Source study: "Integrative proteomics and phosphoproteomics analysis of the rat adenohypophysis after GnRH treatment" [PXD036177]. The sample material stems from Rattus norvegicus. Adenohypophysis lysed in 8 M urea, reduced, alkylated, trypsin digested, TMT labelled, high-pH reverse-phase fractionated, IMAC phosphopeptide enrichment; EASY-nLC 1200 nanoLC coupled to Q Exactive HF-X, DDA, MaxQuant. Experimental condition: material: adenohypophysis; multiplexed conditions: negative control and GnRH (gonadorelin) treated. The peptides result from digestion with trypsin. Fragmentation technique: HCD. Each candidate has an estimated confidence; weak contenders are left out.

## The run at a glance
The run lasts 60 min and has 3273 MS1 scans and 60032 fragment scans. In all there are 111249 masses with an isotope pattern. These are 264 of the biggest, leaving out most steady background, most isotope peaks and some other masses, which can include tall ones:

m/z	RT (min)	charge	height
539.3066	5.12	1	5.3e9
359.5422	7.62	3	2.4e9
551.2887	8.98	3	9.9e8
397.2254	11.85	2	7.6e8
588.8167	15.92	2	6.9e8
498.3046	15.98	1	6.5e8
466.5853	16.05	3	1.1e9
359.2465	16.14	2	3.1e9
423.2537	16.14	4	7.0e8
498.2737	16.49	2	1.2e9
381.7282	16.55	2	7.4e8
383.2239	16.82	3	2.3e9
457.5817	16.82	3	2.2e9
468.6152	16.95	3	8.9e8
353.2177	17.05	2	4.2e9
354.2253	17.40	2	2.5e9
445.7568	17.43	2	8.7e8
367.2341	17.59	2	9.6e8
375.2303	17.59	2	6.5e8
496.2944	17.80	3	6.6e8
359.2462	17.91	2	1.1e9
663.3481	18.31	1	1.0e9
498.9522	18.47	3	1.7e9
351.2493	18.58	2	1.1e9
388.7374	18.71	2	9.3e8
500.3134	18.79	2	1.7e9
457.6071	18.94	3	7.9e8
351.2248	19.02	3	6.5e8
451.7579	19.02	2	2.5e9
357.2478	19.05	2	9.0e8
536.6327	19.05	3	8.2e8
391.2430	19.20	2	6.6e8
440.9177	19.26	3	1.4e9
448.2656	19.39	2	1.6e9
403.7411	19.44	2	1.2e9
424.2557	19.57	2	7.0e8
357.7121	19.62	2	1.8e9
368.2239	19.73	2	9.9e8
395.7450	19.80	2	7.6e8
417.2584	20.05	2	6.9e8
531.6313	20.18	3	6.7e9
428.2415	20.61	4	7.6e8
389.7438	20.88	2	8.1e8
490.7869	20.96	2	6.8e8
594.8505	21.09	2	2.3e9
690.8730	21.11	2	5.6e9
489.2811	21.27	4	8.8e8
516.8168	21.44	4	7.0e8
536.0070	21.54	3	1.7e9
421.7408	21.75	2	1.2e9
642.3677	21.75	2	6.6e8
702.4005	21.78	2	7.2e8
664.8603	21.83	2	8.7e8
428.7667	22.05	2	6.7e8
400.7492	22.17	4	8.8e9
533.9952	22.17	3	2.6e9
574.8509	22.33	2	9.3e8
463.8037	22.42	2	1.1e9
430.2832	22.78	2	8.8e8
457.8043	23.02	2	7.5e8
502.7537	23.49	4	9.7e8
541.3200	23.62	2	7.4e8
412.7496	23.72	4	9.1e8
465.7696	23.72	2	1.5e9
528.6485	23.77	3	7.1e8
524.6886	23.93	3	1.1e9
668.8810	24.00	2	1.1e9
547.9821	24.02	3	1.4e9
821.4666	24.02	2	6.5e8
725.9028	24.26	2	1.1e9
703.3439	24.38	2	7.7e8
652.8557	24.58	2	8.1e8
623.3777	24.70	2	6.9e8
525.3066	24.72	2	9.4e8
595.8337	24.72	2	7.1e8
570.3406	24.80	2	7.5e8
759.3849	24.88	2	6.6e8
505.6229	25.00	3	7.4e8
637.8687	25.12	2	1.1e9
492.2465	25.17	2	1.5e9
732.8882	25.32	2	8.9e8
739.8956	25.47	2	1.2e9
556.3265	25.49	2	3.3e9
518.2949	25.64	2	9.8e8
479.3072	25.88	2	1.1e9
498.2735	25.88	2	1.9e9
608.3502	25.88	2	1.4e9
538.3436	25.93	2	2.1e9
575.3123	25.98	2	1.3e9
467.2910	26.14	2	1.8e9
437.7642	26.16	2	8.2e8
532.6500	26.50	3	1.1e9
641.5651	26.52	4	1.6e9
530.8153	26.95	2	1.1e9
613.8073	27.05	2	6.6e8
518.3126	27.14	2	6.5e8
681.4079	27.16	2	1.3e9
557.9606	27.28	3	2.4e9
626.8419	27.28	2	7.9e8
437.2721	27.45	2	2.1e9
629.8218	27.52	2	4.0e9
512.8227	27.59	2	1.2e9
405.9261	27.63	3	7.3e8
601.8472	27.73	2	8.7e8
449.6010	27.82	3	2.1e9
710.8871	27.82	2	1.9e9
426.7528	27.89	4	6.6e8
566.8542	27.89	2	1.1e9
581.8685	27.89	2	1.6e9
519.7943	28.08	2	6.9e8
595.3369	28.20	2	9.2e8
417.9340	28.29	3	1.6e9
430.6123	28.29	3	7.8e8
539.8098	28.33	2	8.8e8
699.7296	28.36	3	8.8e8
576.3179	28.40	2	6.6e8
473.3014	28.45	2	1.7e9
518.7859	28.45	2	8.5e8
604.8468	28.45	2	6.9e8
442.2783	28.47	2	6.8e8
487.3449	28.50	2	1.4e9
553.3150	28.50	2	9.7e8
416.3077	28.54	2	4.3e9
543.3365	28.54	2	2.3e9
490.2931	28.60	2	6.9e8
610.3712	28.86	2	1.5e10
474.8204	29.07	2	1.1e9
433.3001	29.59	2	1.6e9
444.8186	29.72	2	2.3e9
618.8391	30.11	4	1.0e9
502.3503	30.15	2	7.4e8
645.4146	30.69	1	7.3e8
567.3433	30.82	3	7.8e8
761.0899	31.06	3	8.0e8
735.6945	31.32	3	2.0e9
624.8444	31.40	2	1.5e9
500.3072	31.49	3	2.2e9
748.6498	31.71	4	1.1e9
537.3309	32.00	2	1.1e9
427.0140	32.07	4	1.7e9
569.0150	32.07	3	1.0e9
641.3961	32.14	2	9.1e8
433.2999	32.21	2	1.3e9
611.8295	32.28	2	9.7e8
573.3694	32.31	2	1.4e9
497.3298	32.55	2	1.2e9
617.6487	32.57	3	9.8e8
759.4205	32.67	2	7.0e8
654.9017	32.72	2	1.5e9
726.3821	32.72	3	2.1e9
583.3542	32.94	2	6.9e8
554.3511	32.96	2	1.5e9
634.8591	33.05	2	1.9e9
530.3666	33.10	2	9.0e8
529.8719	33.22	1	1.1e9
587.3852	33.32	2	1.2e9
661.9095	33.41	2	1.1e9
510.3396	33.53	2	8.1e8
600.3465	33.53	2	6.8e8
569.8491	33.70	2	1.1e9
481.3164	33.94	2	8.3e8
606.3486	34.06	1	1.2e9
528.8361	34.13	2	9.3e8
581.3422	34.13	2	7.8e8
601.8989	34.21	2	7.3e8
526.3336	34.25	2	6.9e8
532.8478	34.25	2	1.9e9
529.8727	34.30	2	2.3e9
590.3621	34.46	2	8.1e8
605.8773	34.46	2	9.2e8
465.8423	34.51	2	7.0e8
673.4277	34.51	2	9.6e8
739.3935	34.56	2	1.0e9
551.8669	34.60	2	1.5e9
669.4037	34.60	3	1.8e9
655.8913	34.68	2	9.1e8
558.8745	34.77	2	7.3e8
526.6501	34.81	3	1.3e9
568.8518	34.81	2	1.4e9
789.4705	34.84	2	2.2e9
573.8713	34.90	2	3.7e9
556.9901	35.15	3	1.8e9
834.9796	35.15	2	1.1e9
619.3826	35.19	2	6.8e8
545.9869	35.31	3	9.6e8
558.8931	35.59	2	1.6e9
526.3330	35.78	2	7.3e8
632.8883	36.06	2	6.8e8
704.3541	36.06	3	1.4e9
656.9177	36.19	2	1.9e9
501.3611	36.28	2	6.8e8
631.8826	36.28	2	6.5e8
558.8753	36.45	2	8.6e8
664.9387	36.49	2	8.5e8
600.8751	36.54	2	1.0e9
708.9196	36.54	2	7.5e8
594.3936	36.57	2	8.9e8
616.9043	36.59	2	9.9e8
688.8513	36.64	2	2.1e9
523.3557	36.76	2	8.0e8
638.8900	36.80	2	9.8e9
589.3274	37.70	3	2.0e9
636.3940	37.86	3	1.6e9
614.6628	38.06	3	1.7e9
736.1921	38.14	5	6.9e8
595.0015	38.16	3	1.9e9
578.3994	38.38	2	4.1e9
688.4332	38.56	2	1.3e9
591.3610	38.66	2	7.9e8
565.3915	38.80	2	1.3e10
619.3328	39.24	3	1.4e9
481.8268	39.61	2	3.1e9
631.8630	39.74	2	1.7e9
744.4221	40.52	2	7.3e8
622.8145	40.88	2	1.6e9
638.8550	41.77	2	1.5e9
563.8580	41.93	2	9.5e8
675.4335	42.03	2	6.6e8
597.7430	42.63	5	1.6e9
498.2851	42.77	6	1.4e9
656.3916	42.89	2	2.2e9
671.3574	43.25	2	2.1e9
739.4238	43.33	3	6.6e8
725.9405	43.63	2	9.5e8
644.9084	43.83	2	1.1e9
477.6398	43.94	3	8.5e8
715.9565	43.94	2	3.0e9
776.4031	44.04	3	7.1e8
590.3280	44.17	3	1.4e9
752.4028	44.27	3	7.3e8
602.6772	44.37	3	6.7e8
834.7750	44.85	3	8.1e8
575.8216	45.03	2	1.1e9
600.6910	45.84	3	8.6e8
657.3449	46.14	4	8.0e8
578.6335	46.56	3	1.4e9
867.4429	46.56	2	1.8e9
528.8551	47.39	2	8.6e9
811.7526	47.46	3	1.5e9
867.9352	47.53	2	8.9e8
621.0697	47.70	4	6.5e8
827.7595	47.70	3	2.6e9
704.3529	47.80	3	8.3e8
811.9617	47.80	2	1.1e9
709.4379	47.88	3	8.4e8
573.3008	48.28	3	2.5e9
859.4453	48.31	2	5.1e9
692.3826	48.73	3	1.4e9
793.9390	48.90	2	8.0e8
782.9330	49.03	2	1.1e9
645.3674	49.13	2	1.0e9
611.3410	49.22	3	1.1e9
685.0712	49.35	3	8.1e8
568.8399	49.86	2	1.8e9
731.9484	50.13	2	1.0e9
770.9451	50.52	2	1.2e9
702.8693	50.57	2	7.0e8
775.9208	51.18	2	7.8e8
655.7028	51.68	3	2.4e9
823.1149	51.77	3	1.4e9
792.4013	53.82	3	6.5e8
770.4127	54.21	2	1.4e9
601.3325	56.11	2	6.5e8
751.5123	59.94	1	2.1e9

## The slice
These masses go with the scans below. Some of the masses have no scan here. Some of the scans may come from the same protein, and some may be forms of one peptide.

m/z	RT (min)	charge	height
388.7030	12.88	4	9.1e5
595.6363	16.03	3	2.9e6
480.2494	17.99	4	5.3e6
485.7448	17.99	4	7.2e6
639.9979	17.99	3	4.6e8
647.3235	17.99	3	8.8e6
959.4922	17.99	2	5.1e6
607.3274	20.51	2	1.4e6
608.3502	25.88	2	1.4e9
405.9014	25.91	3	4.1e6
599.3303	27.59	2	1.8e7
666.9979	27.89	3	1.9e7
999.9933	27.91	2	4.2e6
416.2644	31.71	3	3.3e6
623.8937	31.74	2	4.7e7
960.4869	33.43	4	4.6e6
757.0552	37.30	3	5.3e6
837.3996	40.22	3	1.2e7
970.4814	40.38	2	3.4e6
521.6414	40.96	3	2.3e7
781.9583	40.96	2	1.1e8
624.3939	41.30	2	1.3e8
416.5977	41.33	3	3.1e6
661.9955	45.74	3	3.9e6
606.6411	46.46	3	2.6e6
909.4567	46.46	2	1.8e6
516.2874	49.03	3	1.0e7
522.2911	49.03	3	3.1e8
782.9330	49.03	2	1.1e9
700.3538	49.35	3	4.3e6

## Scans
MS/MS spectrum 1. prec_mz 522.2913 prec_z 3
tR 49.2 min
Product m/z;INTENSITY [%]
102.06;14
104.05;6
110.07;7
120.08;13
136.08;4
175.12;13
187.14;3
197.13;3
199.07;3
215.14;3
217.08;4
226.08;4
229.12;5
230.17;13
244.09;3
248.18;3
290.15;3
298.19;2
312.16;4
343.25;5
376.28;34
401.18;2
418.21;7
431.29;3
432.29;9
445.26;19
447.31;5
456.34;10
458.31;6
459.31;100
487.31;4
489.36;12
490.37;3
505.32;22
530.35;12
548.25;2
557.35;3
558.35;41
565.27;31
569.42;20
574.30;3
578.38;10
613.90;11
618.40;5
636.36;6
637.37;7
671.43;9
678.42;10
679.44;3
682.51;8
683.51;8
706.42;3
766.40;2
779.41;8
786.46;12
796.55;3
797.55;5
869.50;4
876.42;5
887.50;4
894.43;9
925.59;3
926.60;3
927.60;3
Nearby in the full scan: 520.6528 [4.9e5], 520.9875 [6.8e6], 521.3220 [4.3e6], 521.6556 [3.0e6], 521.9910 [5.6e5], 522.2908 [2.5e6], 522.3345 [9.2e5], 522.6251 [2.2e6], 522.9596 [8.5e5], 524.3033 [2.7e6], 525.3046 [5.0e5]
Peak assignments: y1 +R (175.12), y2 +D (290.15), y3 +Q (418.21), y4 +F (565.27), y6 +TL (779.41), y7 +D (894.43), b3 +[TMT6plex]-ASG (445.26), b4 +I (558.35), b5 +I (671.43), b6 +D (786.46), b7 +T (887.50), y3-NH3 (401.18), y4-NH3 (548.25), y7-H2O (876.42), b7-H2O (869.50), a4 (530.35), Imm-F (120.08), intact tag (230.17)
Peptide: [TMT6plex]-ASGIIDTLFQDR
Reliability: near certain, 99%
Alternative assignments: none found

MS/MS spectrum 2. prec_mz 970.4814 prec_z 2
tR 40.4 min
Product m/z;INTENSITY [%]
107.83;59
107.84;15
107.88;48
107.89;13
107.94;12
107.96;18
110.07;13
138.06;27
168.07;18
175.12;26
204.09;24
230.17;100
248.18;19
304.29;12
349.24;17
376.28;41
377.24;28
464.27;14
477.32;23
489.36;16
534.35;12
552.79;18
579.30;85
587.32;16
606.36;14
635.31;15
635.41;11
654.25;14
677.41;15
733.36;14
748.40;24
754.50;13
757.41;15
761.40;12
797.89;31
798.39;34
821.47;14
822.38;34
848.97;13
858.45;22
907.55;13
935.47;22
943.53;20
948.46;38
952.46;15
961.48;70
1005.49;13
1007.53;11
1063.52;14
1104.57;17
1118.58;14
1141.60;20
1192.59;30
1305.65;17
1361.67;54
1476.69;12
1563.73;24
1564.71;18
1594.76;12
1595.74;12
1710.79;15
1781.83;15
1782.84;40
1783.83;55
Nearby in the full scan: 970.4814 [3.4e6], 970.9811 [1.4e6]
Peak assignments: y1 +R (175.12), y6 (635.31), y7 +L (748.40), y9 +QE (1005.49), y10 +L (1118.58), y12 +NE (1361.67), y13 +D (1476.69), y14 +S (1563.73), b1 +[TMT6plex]-F (377.24), b2 +S (464.27), b3 +D (579.30), b5 +NE (822.38), b6 +L (935.47), b7 +Q (1063.52), b8 +E (1192.59), b9 +L (1305.65), a1 (349.24), parent-H2O(2+) (961.48), intact tag (230.17)
Peptide: [TMT6plex]-FSDNELQELSTQGSR
Reliability: near certain, 99%
Alternative assignments: none found

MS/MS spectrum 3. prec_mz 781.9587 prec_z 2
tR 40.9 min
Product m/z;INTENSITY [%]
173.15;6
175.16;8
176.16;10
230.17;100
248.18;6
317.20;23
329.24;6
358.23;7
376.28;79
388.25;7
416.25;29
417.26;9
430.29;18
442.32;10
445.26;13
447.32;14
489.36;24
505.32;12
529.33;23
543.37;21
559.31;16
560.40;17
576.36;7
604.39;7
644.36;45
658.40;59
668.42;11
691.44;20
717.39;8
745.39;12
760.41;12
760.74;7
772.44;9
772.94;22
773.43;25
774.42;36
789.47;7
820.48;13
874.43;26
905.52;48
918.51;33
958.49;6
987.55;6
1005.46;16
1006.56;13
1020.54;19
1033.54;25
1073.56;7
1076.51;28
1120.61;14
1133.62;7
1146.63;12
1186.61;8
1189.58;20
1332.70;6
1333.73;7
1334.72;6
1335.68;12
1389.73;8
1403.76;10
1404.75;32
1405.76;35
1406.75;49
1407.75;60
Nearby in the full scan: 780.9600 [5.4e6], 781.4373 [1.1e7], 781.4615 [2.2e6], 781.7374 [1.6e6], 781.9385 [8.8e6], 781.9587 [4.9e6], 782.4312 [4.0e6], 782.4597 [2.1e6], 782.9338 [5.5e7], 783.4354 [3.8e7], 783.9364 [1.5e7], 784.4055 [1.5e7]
Peak assignments: y1 +K[TMT6plex] (376.28), y2 +A (447.32), y3 +E (576.36), y6 +SLE (905.52), y7 +N[Deamidated] (1020.54), b1 +[TMT6plex]-S (317.20), b2 +L (430.29), b3 +L (543.37), b4 +N[Deamidated] (658.40), intact tag (230.17)
Peptide: [TMT6plex]-SLLN[Deamidated]SLEEAK[TMT6plex]
Reliability: near certain, 99%
Alternative assignments: none found

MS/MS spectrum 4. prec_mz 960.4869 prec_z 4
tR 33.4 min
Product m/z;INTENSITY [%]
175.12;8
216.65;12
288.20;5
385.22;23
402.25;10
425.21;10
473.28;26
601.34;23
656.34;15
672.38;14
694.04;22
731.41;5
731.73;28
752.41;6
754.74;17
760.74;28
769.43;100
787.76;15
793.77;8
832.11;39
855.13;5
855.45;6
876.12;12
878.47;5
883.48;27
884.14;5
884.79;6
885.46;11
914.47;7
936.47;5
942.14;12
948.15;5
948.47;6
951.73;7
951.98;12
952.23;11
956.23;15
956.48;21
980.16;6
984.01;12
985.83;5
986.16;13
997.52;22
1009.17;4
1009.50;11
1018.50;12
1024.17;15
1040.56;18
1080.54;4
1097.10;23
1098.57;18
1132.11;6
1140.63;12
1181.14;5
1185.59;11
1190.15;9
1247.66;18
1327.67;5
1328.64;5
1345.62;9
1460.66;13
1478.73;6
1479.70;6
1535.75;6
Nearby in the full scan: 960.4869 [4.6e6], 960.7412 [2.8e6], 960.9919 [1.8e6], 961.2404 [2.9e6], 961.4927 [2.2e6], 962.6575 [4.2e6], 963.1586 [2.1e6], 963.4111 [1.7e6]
Peak assignments: y1 +R (175.12), y2 +L (288.20), y3 +N (402.25), y4 +A (473.28), y5 +Q (601.34), y6 +A (672.38), y7 +P (769.43), y7(2+) (385.22), y8 +N (883.48), y9 +N (997.52), y10 +T (1098.57), y11 +S (1185.59), y12 +C[Carbamidomethyl] (1345.62), y13 +D (1460.66), b10(2+) (984.01), b10(3+) (656.34), b11(2+) +I (1040.56), b11(3+) (694.04), b12(2+) +L (1097.10), b12(3+) (731.73), b13(2+) +S (1140.63), b13(3+) (760.74), b14(2+) +V (1190.15), b14(3+) (793.77), b15(2+) +D (1247.66), b15(3+) (832.11), b16(2+) +C[Carbamidomethyl] (1327.67), b16(3+) (885.46), b17(3+) +S (914.47), b18(3+) +T (948.15), b19(2+) +N (1478.73), b19(3+) (986.16), b20(2+) +N (1535.75), b20(3+) (1024.17), y7-NH3 (752.41), b13-NH3(2+) (1132.11), b14-H2O(2+) (1181.14), parent-NH3(4+) (956.23), parent-NH3(4+) 13C (956.48)
Peptide: [TMT6plex]-MK[TMT6plex]GQC[Carbamidomethyl]EK[TMT6plex]C[Carbamidomethyl]QEILSVDC[Carbamidomethyl]STNNPAQANLR
Reliability: near certain, 99%
Alternative assignments: none found

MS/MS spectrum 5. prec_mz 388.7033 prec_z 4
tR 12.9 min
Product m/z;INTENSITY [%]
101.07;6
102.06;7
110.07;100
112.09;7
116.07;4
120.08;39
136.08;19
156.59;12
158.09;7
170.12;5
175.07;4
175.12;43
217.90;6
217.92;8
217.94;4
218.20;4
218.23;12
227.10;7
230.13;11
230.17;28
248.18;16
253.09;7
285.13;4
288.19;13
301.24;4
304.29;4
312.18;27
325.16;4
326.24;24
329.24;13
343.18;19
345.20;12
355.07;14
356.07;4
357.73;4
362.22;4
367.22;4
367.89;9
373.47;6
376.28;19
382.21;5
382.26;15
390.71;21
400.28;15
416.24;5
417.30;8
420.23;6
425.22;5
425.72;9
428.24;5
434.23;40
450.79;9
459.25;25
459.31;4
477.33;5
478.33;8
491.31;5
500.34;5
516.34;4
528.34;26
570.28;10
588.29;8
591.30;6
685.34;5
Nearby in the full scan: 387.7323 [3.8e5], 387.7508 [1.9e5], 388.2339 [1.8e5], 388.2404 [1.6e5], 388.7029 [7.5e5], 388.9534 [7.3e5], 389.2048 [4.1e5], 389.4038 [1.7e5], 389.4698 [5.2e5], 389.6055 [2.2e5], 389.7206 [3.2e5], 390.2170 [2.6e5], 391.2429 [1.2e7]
Peak assignments: y1 +R (175.12), y2 +H (312.18), y2(2+) (156.59), y3 +F (459.25), y3(2+) (230.13), y4 +E (588.29), y5 +P (685.34), y5(2+) (343.18), b1 +[TMT6plex]-V (329.24), b2 +A (400.28), b3 +Q (528.34), b5(2+) +HD (390.71), b6(2+) +S (434.23), y1-NH3 (158.09), y4-H2O (570.28), b5-NH3(2+) (382.21), b6-H2O(2+) (425.22), b6-NH3(2+) (425.72), a1 (301.24), a3 (500.34), internal PE (227.10), internal HD (253.09), internal FH (285.13), Imm-Q (101.07), Imm-E (102.06), Imm-H (110.07), Imm-R-NH3 (112.09), Imm-F (120.08), intact tag (230.17)
Peptide: [TMT6plex]-VAQHDSPEFHR
Reliability: near certain, 99%
Alternative assignments: none found

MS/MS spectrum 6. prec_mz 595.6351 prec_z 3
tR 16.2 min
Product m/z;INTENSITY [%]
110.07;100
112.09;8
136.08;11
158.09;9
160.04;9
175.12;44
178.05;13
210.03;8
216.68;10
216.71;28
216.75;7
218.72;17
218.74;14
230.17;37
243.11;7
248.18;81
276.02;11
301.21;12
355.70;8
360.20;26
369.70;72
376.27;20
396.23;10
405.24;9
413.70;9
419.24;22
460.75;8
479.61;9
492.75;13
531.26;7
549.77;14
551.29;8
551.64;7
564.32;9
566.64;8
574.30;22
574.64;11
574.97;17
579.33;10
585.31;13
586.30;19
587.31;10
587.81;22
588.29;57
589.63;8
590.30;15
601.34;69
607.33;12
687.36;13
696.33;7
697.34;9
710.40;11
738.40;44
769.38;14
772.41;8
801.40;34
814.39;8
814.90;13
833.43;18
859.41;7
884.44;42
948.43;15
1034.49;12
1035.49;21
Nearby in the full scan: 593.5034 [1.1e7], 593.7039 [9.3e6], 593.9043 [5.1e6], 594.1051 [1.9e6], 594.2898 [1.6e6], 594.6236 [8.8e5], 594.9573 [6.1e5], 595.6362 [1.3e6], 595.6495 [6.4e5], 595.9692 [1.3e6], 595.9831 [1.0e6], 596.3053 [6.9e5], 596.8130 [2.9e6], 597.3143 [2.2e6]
Peak assignments: y1 +R (175.12), y4 +NQN (531.26), y5 +G (588.29), y6 +V (687.36), y7 +N (801.40), y8 +M[Oxidation] (948.43), b3 +[TMT6plex]-EIE (601.34), b4 +H (738.40), b4(2+) (369.70), b5(2+) +V (419.24), b6(2+) +M[Oxidation] (492.75), b7(2+) +N (549.77), y1-NH3 (158.09), y8-CH4SO (884.44), b8-H2O(2+) (590.30), a4 (710.40), parent-H2O(3+) (589.63), internal NQ (243.11), Imm-H (110.07), Imm-R-NH3 (112.09), intact tag (230.17)
Peptide: [TMT6plex]-EIEHVM[Oxidation]NVGNQNR
Reliability: near certain, 99%
Alternative assignments: none found

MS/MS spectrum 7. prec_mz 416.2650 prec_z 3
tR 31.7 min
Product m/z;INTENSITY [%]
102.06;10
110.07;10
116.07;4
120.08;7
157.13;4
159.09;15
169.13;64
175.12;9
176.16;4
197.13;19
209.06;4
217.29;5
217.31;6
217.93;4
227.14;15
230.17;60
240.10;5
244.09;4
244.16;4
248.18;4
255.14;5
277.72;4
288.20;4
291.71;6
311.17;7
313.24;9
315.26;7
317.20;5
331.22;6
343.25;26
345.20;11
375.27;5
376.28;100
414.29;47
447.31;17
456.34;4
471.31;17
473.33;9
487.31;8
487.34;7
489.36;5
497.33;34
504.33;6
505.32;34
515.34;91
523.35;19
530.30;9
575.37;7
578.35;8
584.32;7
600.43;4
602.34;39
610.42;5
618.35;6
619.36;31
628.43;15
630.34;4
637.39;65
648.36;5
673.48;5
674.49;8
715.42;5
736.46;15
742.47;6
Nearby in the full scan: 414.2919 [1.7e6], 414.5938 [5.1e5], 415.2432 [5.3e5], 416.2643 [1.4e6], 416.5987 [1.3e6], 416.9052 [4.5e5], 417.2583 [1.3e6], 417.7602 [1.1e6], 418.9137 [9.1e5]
Peak assignments: y1 +K[TMT6plex] (376.28), y2 +E (505.32), y3 +N (619.36), b1 +[TMT6plex]-L (343.25), b2 +A (414.29), b3 +T (515.34), b4 +L (628.43), b5 +N (742.47), y2-H2O (487.31), y2-H2O(2+) (244.16), y3-NH3 (602.34), y4-NH3 (715.42), b3-H2O (497.33), b4-H2O (610.42), a1 (315.26), a4 (600.43), internal NE (244.09), Imm-E (102.06), intact tag (230.17)
Peptide: [TMT6plex]-LATLNEK[TMT6plex]
Reliability: near certain, 99%
Alternative assignments: none found

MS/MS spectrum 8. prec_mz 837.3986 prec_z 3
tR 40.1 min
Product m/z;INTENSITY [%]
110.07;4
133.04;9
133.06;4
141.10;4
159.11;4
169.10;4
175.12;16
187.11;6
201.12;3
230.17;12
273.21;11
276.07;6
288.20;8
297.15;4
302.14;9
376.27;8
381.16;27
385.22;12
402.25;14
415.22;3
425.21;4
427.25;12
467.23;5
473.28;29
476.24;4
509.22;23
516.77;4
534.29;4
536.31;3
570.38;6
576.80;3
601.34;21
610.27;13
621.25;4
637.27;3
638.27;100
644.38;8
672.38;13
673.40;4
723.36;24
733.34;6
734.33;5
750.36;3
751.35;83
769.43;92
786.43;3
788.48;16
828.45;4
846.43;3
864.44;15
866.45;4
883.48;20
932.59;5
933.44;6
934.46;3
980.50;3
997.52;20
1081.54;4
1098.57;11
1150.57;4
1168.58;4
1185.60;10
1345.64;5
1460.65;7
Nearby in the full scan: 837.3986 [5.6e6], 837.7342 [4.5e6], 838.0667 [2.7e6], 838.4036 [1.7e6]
Compared with scan 4, the neutral mass is about 1328.74 Da lighter. The peaks in common include scan 4's y7, y7(2+), y8, y9, y10, y11, y12 and y13.
Peak assignments: y1 +R (175.12), y2 +L (288.20), y3 +N (402.25), y4 +A (473.28), y5 +Q (601.34), y6 +A (672.38), y7 +P (769.43), y7(2+) (385.22), y8 +N (883.48), y9 +N (997.52), y10 +T (1098.57), y11 +S (1185.60), y12 +C[Carbamidomethyl] (1345.64), y13 +D (1460.65), b1 +[TMT6plex]-C[Trioxidation] (381.16), b2 +Q (509.22), b3 +E (638.27), b4 +I (751.35), b5 +L (864.44), y8-NH3 (866.45), y9-NH3 (980.50), y10-NH3 (1081.54), y11-NH3 (1168.58), b3-NH3 (621.25), b4-H2O (733.34), b4-NH3 (734.33), b5-H2O (846.43), a3 (610.27), a4 (723.36), internal PA-CO (141.10), internal SV-CO (159.11), internal PA (169.10), internal SV (187.11), internal LS (201.12), internal DC[Carbamidomethyl] (276.07), internal PAQ (297.15), internal SVD (302.14), internal LSVD (415.22), Imm-C(cam) (133.04), intact tag (230.17)
Peptide: [TMT6plex]-C[Trioxidation]QEILSVDC[Carbamidomethyl]STNNPAQANLR
Reliability: very likely, 90%
Alternative assignments: none found

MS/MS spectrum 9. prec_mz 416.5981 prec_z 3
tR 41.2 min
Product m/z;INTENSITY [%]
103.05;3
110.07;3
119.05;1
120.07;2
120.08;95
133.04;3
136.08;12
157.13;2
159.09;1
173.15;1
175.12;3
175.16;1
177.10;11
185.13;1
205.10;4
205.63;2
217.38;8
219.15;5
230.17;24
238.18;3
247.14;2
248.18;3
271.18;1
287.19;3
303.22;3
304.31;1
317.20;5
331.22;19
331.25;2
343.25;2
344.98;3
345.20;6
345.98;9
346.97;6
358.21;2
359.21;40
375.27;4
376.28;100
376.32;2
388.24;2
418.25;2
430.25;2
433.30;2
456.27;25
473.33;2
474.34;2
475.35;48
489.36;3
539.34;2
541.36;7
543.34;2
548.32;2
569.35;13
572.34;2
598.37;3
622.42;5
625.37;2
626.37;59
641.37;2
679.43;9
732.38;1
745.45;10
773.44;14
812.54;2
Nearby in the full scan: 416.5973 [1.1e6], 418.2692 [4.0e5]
Peak assignments: y1 +K[TMT6plex] (376.28), y2 +V (475.35), y2(2+) (238.18), y3 +F (622.42), y4 +G (679.43), b1 +[TMT6plex]-E (359.21), b2 +P (456.27), b3 +L (569.35), b4 +G (626.37), b5 +F (773.44), a1 (331.22), a3 (541.36), a4 (598.37), a5 (745.45), internal GF-CO (177.10), internal GF (205.10), internal FV-CO (219.15), internal FV (247.14), Imm-F (120.08), intact tag (230.17)
Peptide: [TMT6plex]-EPLGFVK[TMT6plex]
Reliability: near certain, 99%
Alternative assignments: none found

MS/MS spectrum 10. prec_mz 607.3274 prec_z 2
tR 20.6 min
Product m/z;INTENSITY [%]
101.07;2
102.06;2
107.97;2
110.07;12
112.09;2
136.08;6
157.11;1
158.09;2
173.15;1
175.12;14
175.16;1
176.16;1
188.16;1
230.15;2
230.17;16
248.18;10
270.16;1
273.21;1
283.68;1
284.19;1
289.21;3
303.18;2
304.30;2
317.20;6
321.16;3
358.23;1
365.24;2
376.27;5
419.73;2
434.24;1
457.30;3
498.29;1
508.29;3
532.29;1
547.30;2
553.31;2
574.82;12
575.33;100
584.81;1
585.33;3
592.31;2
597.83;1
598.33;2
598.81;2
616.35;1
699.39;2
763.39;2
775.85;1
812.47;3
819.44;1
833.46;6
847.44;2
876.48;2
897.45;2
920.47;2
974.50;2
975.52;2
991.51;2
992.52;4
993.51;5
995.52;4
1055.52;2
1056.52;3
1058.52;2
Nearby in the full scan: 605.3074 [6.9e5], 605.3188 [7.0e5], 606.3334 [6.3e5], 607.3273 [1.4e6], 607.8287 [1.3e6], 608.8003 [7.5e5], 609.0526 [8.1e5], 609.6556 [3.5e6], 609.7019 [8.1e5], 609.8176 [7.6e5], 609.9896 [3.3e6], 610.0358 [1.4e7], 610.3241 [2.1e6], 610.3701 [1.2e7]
Peak assignments: y1 +R (175.12), y7 (897.45), b1 +[TMT6plex]-S (317.20), b4 +PTT (616.35), b5 +M[Oxidation] (763.39), b6 +I (876.48), y1-H2O (157.11), y1-NH3 (158.09), y2-NH3 (321.16), y3-NH3 (434.24), y7-CH4SO (833.46), b5-CH4SO (699.39), b6-CH4SO (812.47), a1 (289.21), parent-CH4SO(2+) (575.33), parent-H2O(2+) (598.33), parent-NH3(2+) (598.81), Imm-R-NH3 (112.09), Imm-Y (136.08), intact tag (230.17)
Peptide: [TMT6plex]-SPTTM[Oxidation]IYR
Reliability: near certain, 98%
Alternative assignments: none found

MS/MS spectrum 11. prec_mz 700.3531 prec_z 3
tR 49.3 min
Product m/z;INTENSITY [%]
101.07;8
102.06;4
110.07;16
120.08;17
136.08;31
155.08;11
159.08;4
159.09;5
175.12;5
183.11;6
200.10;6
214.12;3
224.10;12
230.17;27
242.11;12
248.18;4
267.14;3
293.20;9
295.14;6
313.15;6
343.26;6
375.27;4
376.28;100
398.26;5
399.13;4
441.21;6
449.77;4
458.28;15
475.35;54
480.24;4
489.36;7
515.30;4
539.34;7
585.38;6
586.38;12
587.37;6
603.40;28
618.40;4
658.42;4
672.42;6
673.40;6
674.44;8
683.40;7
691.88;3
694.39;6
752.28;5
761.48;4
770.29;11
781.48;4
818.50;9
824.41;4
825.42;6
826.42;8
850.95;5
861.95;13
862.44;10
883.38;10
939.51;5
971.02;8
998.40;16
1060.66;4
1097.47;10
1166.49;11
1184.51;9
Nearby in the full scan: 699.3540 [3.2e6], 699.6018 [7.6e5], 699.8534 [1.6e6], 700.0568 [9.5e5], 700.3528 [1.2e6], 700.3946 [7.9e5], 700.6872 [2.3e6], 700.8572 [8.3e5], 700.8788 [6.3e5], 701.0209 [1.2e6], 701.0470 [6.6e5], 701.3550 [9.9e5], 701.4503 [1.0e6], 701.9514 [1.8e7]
Peak assignments: none made
Peptide: none found

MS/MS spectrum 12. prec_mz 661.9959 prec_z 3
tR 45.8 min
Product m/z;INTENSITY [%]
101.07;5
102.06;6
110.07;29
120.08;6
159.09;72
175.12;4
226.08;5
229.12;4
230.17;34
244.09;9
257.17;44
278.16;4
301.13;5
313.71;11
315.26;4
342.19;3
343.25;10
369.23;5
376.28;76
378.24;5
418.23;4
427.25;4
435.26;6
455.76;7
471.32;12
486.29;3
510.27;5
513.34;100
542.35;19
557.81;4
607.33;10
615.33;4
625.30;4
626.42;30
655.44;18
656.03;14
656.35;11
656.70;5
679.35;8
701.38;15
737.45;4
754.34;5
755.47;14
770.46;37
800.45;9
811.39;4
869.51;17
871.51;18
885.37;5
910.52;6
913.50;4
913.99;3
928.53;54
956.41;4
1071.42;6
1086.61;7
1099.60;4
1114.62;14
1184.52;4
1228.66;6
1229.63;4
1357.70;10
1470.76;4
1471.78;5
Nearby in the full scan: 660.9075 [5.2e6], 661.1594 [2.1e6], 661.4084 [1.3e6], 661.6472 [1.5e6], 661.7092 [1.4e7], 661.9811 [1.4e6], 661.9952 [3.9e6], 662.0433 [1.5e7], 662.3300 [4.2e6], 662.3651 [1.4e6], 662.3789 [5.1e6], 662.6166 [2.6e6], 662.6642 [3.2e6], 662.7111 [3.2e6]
Peak assignments: y1 +R (175.12), y4 +SFT (510.27), y5 +D (625.30), y6 +Q[Deamidated] (754.34), y7 +M (885.37), y8 +A (956.41), y9 +D (1071.42), y10 +L (1184.52), b2 +[TMT6plex]-QQ (486.29), b4 +SQ (701.38), b5 +V (800.45), b8 +LDA (1099.60), Imm-Q (101.07), Imm-F (120.08), intact tag (230.17)
Peptide: [TMT6plex]-QQSQVLDAMQ[Deamidated]DSFTR
Reliability: very likely, 90%
Alternative assignments: none found

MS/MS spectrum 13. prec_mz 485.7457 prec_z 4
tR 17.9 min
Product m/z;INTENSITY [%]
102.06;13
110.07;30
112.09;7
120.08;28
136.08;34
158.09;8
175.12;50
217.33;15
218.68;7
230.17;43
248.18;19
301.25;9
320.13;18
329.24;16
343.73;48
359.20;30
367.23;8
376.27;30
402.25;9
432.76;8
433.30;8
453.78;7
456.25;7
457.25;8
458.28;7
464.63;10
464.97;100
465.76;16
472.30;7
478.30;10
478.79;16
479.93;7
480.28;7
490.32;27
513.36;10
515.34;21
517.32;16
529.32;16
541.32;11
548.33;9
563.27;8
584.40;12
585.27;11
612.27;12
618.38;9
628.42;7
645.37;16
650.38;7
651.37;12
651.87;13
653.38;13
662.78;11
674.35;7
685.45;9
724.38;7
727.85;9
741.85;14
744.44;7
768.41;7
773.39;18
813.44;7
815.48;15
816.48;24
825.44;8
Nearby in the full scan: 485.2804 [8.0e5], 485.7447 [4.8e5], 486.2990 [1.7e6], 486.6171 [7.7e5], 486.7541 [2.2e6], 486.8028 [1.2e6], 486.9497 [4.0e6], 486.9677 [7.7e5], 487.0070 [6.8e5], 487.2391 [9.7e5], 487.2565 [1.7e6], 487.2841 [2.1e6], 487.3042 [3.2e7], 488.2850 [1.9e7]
Peak assignments: y1 +R (175.12), y3 +PS (359.20), y4 +V (458.28), y6 +SE (674.35), y11(2+) (612.27), y12(2+) +T (662.78), b1 +[TMT6plex]-V (329.24), b3 +ST (517.32), b12(2+) (741.85), y1-NH3 (158.09), a1 (301.25), Imm-E (102.06), Imm-H (110.07), Imm-R-NH3 (112.09), intact tag (230.17)
Peptide: [TMT6plex]-VSTVTTHSSDSEVPSR and a sodium ion in place of a proton (+21.982 Da), position not fixed by the fragments
Reliability: very likely, 90%
Alternative assignments: none found

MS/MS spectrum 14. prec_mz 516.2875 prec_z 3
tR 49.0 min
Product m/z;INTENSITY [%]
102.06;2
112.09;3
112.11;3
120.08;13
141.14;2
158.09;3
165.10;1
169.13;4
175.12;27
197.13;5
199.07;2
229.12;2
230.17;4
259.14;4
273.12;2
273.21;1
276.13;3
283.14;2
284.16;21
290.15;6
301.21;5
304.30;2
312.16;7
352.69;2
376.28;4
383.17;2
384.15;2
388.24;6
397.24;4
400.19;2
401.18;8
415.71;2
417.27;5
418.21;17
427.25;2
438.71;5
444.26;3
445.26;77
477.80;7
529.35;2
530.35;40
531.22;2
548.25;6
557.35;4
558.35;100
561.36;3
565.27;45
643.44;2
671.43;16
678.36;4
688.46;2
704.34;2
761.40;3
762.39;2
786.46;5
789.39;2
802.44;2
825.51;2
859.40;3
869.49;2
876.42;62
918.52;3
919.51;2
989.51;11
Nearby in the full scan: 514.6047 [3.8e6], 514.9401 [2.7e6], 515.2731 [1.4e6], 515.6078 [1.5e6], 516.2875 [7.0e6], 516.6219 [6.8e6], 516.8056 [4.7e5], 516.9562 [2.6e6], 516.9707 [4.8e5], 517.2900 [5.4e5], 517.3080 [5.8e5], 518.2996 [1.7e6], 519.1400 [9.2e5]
Compared with scan 1, the neutral mass is about 18.01 Da lighter. Shared peaks include scan 1's b3, b4, b5, b6, y1, y2, y3 and y4. Moved by the same mass: that scan's b7 to 869.49, y6 to 761.40, y7 to 876.42.
Peak assignments: y1 +R (175.12), y2 +D (290.15), y3 +Q (418.21), y4 +F (565.27), y4(2+) (283.14), y5 +L (678.36), y6 +T[Dehydrated] (761.40), y7 +D (876.42), y7(2+) (438.71), y8 +I (989.51), b1 +[TMT6plex]-A (301.21), b2 +S (388.24), b3 +G (445.26), b4 +I (558.35), b5 +I (671.43), b6 +D (786.46), b7 +T[Dehydrated] (869.49), y1-NH3 (158.09), y2-NH3 (273.12), y3-H2O (400.19), y3-NH3 (401.18), y4-NH3 (548.25), y7-NH3 (859.40), b3-H2O (427.25), a1 (273.21), a3 (417.27), a4 (530.35), a5 (643.44), internal T[Dehydrated]L-CO (169.13), internal T[Dehydrated]L (197.13), internal DT[Dehydrated] (199.07), internal ID (229.12), internal FQ (276.13), internal IDT[Dehydrated] (312.16), Imm-R-NH3 (112.09), Imm-F (120.08), intact tag (230.17)
Peptide: [TMT6plex]-ASGIIDT[Dehydrated]LFQDR
Reliability: very likely, 90%
Alternative assignments: none found

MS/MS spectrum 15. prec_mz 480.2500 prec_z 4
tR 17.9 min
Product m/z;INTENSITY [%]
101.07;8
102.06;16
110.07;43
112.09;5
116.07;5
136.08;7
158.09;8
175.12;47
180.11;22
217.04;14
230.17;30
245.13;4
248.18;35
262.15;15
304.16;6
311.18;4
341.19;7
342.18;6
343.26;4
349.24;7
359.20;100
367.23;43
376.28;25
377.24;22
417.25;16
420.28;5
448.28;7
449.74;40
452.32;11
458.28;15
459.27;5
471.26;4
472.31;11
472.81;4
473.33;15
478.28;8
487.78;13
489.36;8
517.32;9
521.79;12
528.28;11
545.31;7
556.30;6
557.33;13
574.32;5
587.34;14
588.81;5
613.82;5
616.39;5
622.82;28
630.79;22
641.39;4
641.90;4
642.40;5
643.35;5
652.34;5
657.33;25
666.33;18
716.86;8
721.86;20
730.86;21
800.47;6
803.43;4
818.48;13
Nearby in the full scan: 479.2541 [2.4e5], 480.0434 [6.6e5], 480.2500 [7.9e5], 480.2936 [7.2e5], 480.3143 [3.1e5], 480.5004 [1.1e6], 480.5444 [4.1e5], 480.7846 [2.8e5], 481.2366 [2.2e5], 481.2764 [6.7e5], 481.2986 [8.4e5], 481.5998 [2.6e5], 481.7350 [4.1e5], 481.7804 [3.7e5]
Relative to scan 13, the neutral mass is about 21.98 Da lighter. The peaks in common include that scan's b3, y1, y3 and y4. Moved by the same mass, divided by the ion's charge: that scan's b12(2+) to 730.86.
Peak assignments: y1 +R (175.12), y2 +S (262.15), y3 +P (359.20), y3(2+) (180.11), y4 +V (458.28), b3 +[TMT6plex]-VST (517.32), b4 +V (616.39), b6 +TT (818.48), b7(2+) +H (478.28), b8(2+) +S (521.79), b10(2+) +SD (622.82), b11(2+) +S (666.33), b12(2+) +E (730.86), y1-NH3 (158.09), y2-NH3 (245.13), y3-H2O (341.19), y3-NH3 (342.18), b6-H2O (800.47), b9-H2O(2+) (556.30), b10-H2O(2+) (613.82), b12-H2O(2+) (721.86), Imm-E (102.06), Imm-H (110.07), Imm-R-NH3 (112.09), intact tag (230.17)
Peptide: [TMT6plex]-VSTVTTHSSDSEVPSR
Reliability: near certain, 99%
Alternative assignments: none found

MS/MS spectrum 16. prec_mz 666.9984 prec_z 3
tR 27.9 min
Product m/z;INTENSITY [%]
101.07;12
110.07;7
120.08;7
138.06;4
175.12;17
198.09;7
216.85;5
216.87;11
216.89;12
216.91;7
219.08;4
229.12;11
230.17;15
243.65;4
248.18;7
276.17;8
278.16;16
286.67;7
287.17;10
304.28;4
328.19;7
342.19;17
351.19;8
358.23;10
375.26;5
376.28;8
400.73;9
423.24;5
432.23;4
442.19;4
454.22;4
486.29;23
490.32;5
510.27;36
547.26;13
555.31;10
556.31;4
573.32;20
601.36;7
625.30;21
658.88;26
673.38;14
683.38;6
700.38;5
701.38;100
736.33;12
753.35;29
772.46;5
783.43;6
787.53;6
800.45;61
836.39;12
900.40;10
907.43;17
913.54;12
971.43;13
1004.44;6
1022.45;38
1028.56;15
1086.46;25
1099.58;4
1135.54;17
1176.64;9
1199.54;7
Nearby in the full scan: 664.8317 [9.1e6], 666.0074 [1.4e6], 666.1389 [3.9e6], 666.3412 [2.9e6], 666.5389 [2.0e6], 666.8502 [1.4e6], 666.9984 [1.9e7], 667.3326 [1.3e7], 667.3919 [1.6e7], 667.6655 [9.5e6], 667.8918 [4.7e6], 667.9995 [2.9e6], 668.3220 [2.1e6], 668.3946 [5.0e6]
Against scan 12, this peptide measures about 15.01 Da heavier. Shared peaks include scan 12's b2, b4, b5, y1, y4 and y5. Shifted by that mass: that scan's y7 to 900.40, y8 to 971.43, y10 to 1199.54.
Peak assignments: y1 +R (175.12), y2 +T (276.17), y3 +F (423.24), y4 +S (510.27), y5 +D (625.30), y6 +Q (753.35), y7 +M[Oxidation] (900.40), y8 +A (971.43), y9 +D (1086.46), y10 +L (1199.54), b1 +[TMT6plex]-Q (358.23), b2 +Q (486.29), b3 +S (573.32), b4 +Q (701.38), b5 +V (800.45), b6 +L (913.54), b7 +D (1028.56), y6-NH3 (736.33), y7-CH4SO (836.39), y8-CH4SO (907.43), y9-CH4SO (1022.45), y10-CH4SO (1135.54), b3-H2O (555.31), b5-NH3 (783.43), a4 (673.38), internal AM[Oxidation] (219.08), internal LD (229.12), internal VLD (328.19), Imm-Q (101.07), Imm-F (120.08), intact tag (230.17)
Peptide: [TMT6plex]-QQSQVLDAM[Oxidation]QDSFTR
Reliability: near certain, 99%
Alternative assignments: none found

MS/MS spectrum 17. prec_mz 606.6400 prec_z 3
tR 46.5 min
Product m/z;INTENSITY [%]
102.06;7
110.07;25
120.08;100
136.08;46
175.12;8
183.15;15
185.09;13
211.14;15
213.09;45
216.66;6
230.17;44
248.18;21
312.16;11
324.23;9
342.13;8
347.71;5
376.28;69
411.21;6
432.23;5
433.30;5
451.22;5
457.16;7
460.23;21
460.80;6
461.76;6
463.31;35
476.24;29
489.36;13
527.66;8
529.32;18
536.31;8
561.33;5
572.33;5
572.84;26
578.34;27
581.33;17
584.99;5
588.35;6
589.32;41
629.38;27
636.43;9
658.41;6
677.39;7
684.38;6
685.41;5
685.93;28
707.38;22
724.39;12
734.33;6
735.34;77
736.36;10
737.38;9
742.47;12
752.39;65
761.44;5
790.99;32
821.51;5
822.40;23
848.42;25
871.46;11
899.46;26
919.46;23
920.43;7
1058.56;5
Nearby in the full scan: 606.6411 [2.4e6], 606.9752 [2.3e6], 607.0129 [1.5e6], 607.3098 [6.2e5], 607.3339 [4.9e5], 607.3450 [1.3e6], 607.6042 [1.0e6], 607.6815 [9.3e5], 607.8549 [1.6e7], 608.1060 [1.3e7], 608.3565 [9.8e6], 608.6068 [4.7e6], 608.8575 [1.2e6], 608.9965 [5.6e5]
Peak assignments: y1 +K[TMT6plex] (376.28), y2 +S (463.31), y3 +D (578.34), y4 +E (707.38), y5 +D (822.40), y6 +P (919.46), y6(2+) (460.23), b2 +[TMT6plex]-MD (476.24), b3 +I (589.32), b4 +Y (752.39), b5 +F (899.46), a4 (724.39), a5 (871.46), internal PD-CO (185.09), internal PD (213.09), internal PDE (342.13), internal PDED (457.16), Imm-E (102.06), Imm-F (120.08), Imm-Y (136.08), intact tag (230.17)
Peptide: [TMT6plex]-MDIYFPDEDSK[TMT6plex]
Reliability: near certain, 99%
Alternative assignments: none found

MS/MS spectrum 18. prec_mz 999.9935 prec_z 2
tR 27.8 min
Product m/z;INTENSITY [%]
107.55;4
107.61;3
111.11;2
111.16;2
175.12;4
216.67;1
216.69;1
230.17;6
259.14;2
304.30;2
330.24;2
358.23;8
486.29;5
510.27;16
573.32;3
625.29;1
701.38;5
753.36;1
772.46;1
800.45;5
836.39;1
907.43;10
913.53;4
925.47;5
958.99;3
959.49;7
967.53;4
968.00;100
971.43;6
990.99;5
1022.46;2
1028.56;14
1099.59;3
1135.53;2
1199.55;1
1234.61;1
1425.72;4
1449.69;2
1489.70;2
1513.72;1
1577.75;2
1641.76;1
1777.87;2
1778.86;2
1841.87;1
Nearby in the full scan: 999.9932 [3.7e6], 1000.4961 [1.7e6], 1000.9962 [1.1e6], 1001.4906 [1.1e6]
Same neutral mass as scan 16, at another charge and at about the same time. Recurring here: that scan's b5, b6, b7, y1, y4, y5, y6 and y8.
Peak assignments: y1 +R (175.12), y4 +SFT (510.27), y5 +D (625.29), y6 +Q (753.36), y8 +AM[Oxidation] (971.43), y14 (1641.76), b1 +[TMT6plex]-Q (358.23), b2 +Q (486.29), b3 +S (573.32), b4 +Q (701.38), b5 +V (800.45), b6 +L (913.53), b7 +D (1028.56), b8 +A (1099.59), y2-NH3 (259.14), y7-CH4SO (836.39), y8-CH4SO (907.43), y9-CH4SO (1022.46), y10-CH4SO (1135.53), y11-CH4SO (1234.61), y13-CH4SO (1449.69), b11-CH4SO (1425.72), a1 (330.24), a5 (772.46), parent-CH4SO(2+) (968.00), parent-H2O(2+) (990.99), intact tag (230.17)
Peptide: [TMT6plex]-QQSQVLDAM[Oxidation]QDSFTR
Reliability: near certain, 99%
Alternative assignments: none found

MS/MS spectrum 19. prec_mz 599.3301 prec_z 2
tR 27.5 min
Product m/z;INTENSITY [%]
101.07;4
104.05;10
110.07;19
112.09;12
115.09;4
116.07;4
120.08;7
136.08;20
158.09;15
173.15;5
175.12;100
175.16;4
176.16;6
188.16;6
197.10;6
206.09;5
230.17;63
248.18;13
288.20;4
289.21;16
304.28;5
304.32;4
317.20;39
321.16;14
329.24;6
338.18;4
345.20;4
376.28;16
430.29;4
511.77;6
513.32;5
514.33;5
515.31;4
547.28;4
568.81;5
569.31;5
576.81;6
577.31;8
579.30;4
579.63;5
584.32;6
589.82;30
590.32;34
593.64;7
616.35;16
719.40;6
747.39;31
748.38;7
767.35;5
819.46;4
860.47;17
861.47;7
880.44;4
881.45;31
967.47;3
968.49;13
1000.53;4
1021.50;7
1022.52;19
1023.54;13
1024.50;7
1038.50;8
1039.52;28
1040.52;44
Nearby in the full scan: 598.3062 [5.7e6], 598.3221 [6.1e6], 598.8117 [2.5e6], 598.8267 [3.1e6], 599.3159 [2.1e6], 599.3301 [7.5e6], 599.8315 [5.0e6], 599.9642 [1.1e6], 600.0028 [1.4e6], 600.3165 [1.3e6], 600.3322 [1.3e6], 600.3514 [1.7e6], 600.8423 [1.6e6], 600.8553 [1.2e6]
Compared with scan 10, this peptide measures about 15.99 Da lighter. Shared peaks include scan 10's b1, b4 and y1. Moved by the same mass: scan 10's b5 to 747.39, b6 to 860.47, y7 to 881.45.
Peak assignments: y1 +R (175.12), y2 +Y (338.18), y7 (881.45), b1 +[TMT6plex]-S (317.20), b4 +PTT (616.35), b5 +M (747.39), b6 +I (860.47), b7 +Y (1023.54), y1-NH3 (158.09), y2-NH3 (321.16), a1 (289.21), a5 (719.40), parent-H2O(2+) (590.32), Imm-M (104.05), Imm-R-NH3 (112.09), Imm-Y (136.08), intact tag (230.17)
Peptide: [TMT6plex]-SPTTMIYR
Reliability: near certain, 99%
Alternative assignments: none found

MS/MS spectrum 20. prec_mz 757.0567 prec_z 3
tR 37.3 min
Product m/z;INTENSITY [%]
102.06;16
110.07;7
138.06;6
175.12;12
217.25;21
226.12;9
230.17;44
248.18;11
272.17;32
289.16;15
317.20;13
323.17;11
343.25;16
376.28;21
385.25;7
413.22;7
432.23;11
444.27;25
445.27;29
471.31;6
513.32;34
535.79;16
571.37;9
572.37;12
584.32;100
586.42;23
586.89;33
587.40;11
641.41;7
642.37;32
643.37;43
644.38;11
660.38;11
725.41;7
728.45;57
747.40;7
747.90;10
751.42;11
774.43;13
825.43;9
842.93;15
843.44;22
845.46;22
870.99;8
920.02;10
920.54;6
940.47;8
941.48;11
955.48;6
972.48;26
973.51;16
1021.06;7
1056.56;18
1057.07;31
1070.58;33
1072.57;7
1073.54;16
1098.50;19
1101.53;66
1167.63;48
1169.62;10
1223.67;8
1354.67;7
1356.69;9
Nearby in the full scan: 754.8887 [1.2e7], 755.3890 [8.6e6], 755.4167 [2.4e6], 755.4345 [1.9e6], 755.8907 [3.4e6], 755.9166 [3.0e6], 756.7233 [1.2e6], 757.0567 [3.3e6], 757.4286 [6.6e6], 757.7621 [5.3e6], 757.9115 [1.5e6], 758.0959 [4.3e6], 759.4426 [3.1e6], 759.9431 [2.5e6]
Peak assignments: y1 +R (175.12), y2 +P (272.17), y3 +I (385.25), y6 +FGA (660.38), y7 +N (774.43), y8 +A (845.46), y10 +PQ (1070.58), y10(2+) (535.79), y11 +P (1167.63), y11(2+) (584.32), b1 +[TMT6plex]-S (317.20), b3 +PV (513.32), b4 +E (642.37), b6 +NS (843.44), b7 +E (972.48), b8 +E (1101.53), b6-H2O (825.43), a8 (1073.54), internal PQ (226.12), internal PPQ (323.17), Imm-E (102.06), intact tag (230.17)
Peptide: [TMT6plex]-SPVENSEEPPQANFGAIPR as its M+1 isotope
Reliability: near certain, 99%
Alternative assignments: none found

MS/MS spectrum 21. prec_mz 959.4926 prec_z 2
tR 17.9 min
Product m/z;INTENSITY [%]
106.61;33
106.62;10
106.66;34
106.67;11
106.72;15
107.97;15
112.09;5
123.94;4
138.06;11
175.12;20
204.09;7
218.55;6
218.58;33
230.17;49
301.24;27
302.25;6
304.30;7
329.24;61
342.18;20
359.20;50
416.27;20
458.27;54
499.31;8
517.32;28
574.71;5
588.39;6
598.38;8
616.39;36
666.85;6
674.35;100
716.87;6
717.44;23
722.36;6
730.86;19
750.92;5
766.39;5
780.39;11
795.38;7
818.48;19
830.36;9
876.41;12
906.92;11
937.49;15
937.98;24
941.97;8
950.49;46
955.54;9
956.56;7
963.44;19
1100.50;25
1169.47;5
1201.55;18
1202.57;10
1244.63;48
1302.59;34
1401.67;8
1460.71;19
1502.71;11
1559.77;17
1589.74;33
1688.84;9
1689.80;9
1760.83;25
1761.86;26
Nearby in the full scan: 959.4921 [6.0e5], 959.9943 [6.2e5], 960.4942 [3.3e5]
The same neutral mass as scan 15, in a different charge state and at about the same time. Shared peaks include scan 15's b3, b4, b6, b12(2+), y1, y3 and y4.
Peak assignments: y1 +R (175.12), y3 +PS (359.20), y4 +V (458.27), y6 +SE (674.35), y8 +SD (876.41), y9 +S (963.44), y10 +H (1100.50), y11 +T (1201.55), y12 +T (1302.59), y13 +V (1401.67), y14 +T (1502.71), y15 +S (1589.74), y15(2+) (795.38), b1 +[TMT6plex]-V (329.24), b2 +S (416.27), b3 +T (517.32), b4 +V (616.39), b5 +T (717.44), b6 +T (818.48), b7 +H (955.54), b10 +SSD (1244.63), b12 +SE (1460.71), b12(2+) (730.86), b13 +V (1559.77), b13(2+) (780.39), y3-NH3 (342.18), b3-H2O (499.31), b4-H2O (598.38), a1 (301.24), a4 (588.39), parent-H2O(2+) (950.49), Imm-R-NH3 (112.09), intact tag (230.17)
Peptide: [TMT6plex]-VSTVTTHSSDSEVPSR
Reliability: near certain, 99%
Alternative assignments: none found

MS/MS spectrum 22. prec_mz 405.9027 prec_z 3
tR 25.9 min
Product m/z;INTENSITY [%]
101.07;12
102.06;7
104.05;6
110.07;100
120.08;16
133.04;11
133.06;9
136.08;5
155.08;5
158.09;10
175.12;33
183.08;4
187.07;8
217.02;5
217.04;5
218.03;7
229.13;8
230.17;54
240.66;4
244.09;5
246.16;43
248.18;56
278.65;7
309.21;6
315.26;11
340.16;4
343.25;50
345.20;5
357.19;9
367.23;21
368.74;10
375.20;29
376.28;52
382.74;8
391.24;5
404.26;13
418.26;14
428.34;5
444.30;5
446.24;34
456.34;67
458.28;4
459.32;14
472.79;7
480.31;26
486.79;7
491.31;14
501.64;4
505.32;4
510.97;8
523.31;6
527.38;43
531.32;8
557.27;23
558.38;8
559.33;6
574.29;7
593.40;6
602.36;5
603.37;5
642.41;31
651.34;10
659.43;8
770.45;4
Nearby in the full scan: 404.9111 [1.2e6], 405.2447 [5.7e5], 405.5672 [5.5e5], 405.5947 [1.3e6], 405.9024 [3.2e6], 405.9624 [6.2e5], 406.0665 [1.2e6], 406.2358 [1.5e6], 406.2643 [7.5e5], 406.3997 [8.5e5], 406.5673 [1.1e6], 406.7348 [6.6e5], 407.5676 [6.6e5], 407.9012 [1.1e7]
Peak assignments: y1 +R (175.12), y2 +A (246.16), y3 +E (375.20), y4 +A (446.24), y5 +Q (574.29), b1 +[TMT6plex]-L (343.25), b2 +L (456.34), b3 +A (527.38), b4 +D (642.41), y1-NH3 (158.09), y2-NH3 (229.13), y3-H2O (357.19), y5-NH3 (557.27), y5-H2O(2+) (278.65), a1 (315.26), a2 (428.34), internal AD (187.07), internal DQ (244.09), Imm-Q (101.07), Imm-E (102.06), intact tag (230.17)
Peptide: [TMT6plex]-LLADQAEAR
Reliability: near certain, 99%
Alternative assignments: none found

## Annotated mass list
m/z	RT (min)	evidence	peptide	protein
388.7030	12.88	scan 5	[TMT6plex]-VAQHDSPEFHR	Afmid
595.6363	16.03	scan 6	[TMT6plex]-EIEHVM[Oxidation]NVGNQNR	Kif3b
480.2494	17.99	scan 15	[TMT6plex]-VSTVTTHSSDSEVPSR	Clu
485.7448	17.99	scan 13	[TMT6plex]-VSTVTTHSSDSEVPSR and a sodium ion in place of a proton (+21.982 Da), position not fixed by the fragments	Clu
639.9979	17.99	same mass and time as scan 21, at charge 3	[TMT6plex]-VSTVTTHSSDSEVPSR	Clu
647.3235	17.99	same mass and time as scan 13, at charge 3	[TMT6plex]-VSTVTTHSSDSEVPSR with a sodium ion in place of a proton (+21.982 Da); the site is not settled	Clu
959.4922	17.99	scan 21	[TMT6plex]-VSTVTTHSSDSEVPSR	Clu
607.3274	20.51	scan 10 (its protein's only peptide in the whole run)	[TMT6plex]-SPTTM[Oxidation]IYR	Ig-like domain-containing protein (A0A8I6A3F2) (rests on one peptide)
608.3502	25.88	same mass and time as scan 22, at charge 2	[TMT6plex]-LLADQAEAR	Rpl19
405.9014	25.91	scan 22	[TMT6plex]-LLADQAEAR	Rpl19
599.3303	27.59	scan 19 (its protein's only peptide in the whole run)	[TMT6plex]-SPTTMIYR	Ig-like domain-containing protein (A0A8I6A3F2) (rests on one peptide)
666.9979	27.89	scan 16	[TMT6plex]-QQSQVLDAM[Oxidation]QDSFTR	Clu
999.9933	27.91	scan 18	[TMT6plex]-QQSQVLDAM[Oxidation]QDSFTR	Clu
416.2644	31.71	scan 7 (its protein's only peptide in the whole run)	[TMT6plex]-LATLNEK[TMT6plex]	Brk1 (rests on one peptide)
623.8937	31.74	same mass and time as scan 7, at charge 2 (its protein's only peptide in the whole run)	[TMT6plex]-LATLNEK[TMT6plex]	Brk1 (rests on one peptide)
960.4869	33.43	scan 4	[TMT6plex]-MK[TMT6plex]GQC[Carbamidomethyl]EK[TMT6plex]C[Carbamidomethyl]QEILSVDC[Carbamidomethyl]STNNPAQANLR	Clu
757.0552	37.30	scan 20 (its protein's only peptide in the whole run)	[TMT6plex]-SPVENSEEPPQANFGAIPR as its M+1 isotope	Mavs (rests on one peptide)
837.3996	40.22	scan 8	[TMT6plex]-C[Trioxidation]QEILSVDC[Carbamidomethyl]STNNPAQANLR	Clu
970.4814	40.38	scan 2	[TMT6plex]-FSDNELQELSTQGSR	Clu
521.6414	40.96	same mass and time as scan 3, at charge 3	[TMT6plex]-SLLN[Deamidated]SLEEAK[TMT6plex]	Clu
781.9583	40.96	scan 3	[TMT6plex]-SLLN[Deamidated]SLEEAK[TMT6plex]	Clu
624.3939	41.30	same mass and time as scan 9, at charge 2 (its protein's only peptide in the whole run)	[TMT6plex]-EPLGFVK[TMT6plex]	Syp (rests on one peptide)
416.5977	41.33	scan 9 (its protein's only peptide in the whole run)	[TMT6plex]-EPLGFVK[TMT6plex]	Syp (rests on one peptide)
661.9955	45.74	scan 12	[TMT6plex]-QQSQVLDAMQ[Deamidated]DSFTR	Clu
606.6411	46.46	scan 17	[TMT6plex]-MDIYFPDEDSK[TMT6plex]	Afmid
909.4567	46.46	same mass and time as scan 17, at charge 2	[TMT6plex]-MDIYFPDEDSK[TMT6plex]	Afmid
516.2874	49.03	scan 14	[TMT6plex]-ASGIIDT[Dehydrated]LFQDR	Clu
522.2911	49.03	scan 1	[TMT6plex]-ASGIIDTLFQDR	Clu
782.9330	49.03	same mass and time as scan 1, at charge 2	[TMT6plex]-ASGIIDTLFQDR	Clu
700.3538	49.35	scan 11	unassigned	-

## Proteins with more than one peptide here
- Scans 1, 2, 3, 4, 8, 12, 13, 14, 15, 16, 18 and 21: 7 peptides of Clusterin (Clu, P05371). These scans cover residues 25-39, 68-77, 167-193, 297-323 and 384-399 of its 447 residues.
- Scans 5 and 17: 2 peptides of Kynurenine formamidase (Afmid, M0RC77). These scans cover residues 75-85 and 244-254 of its 306 residues.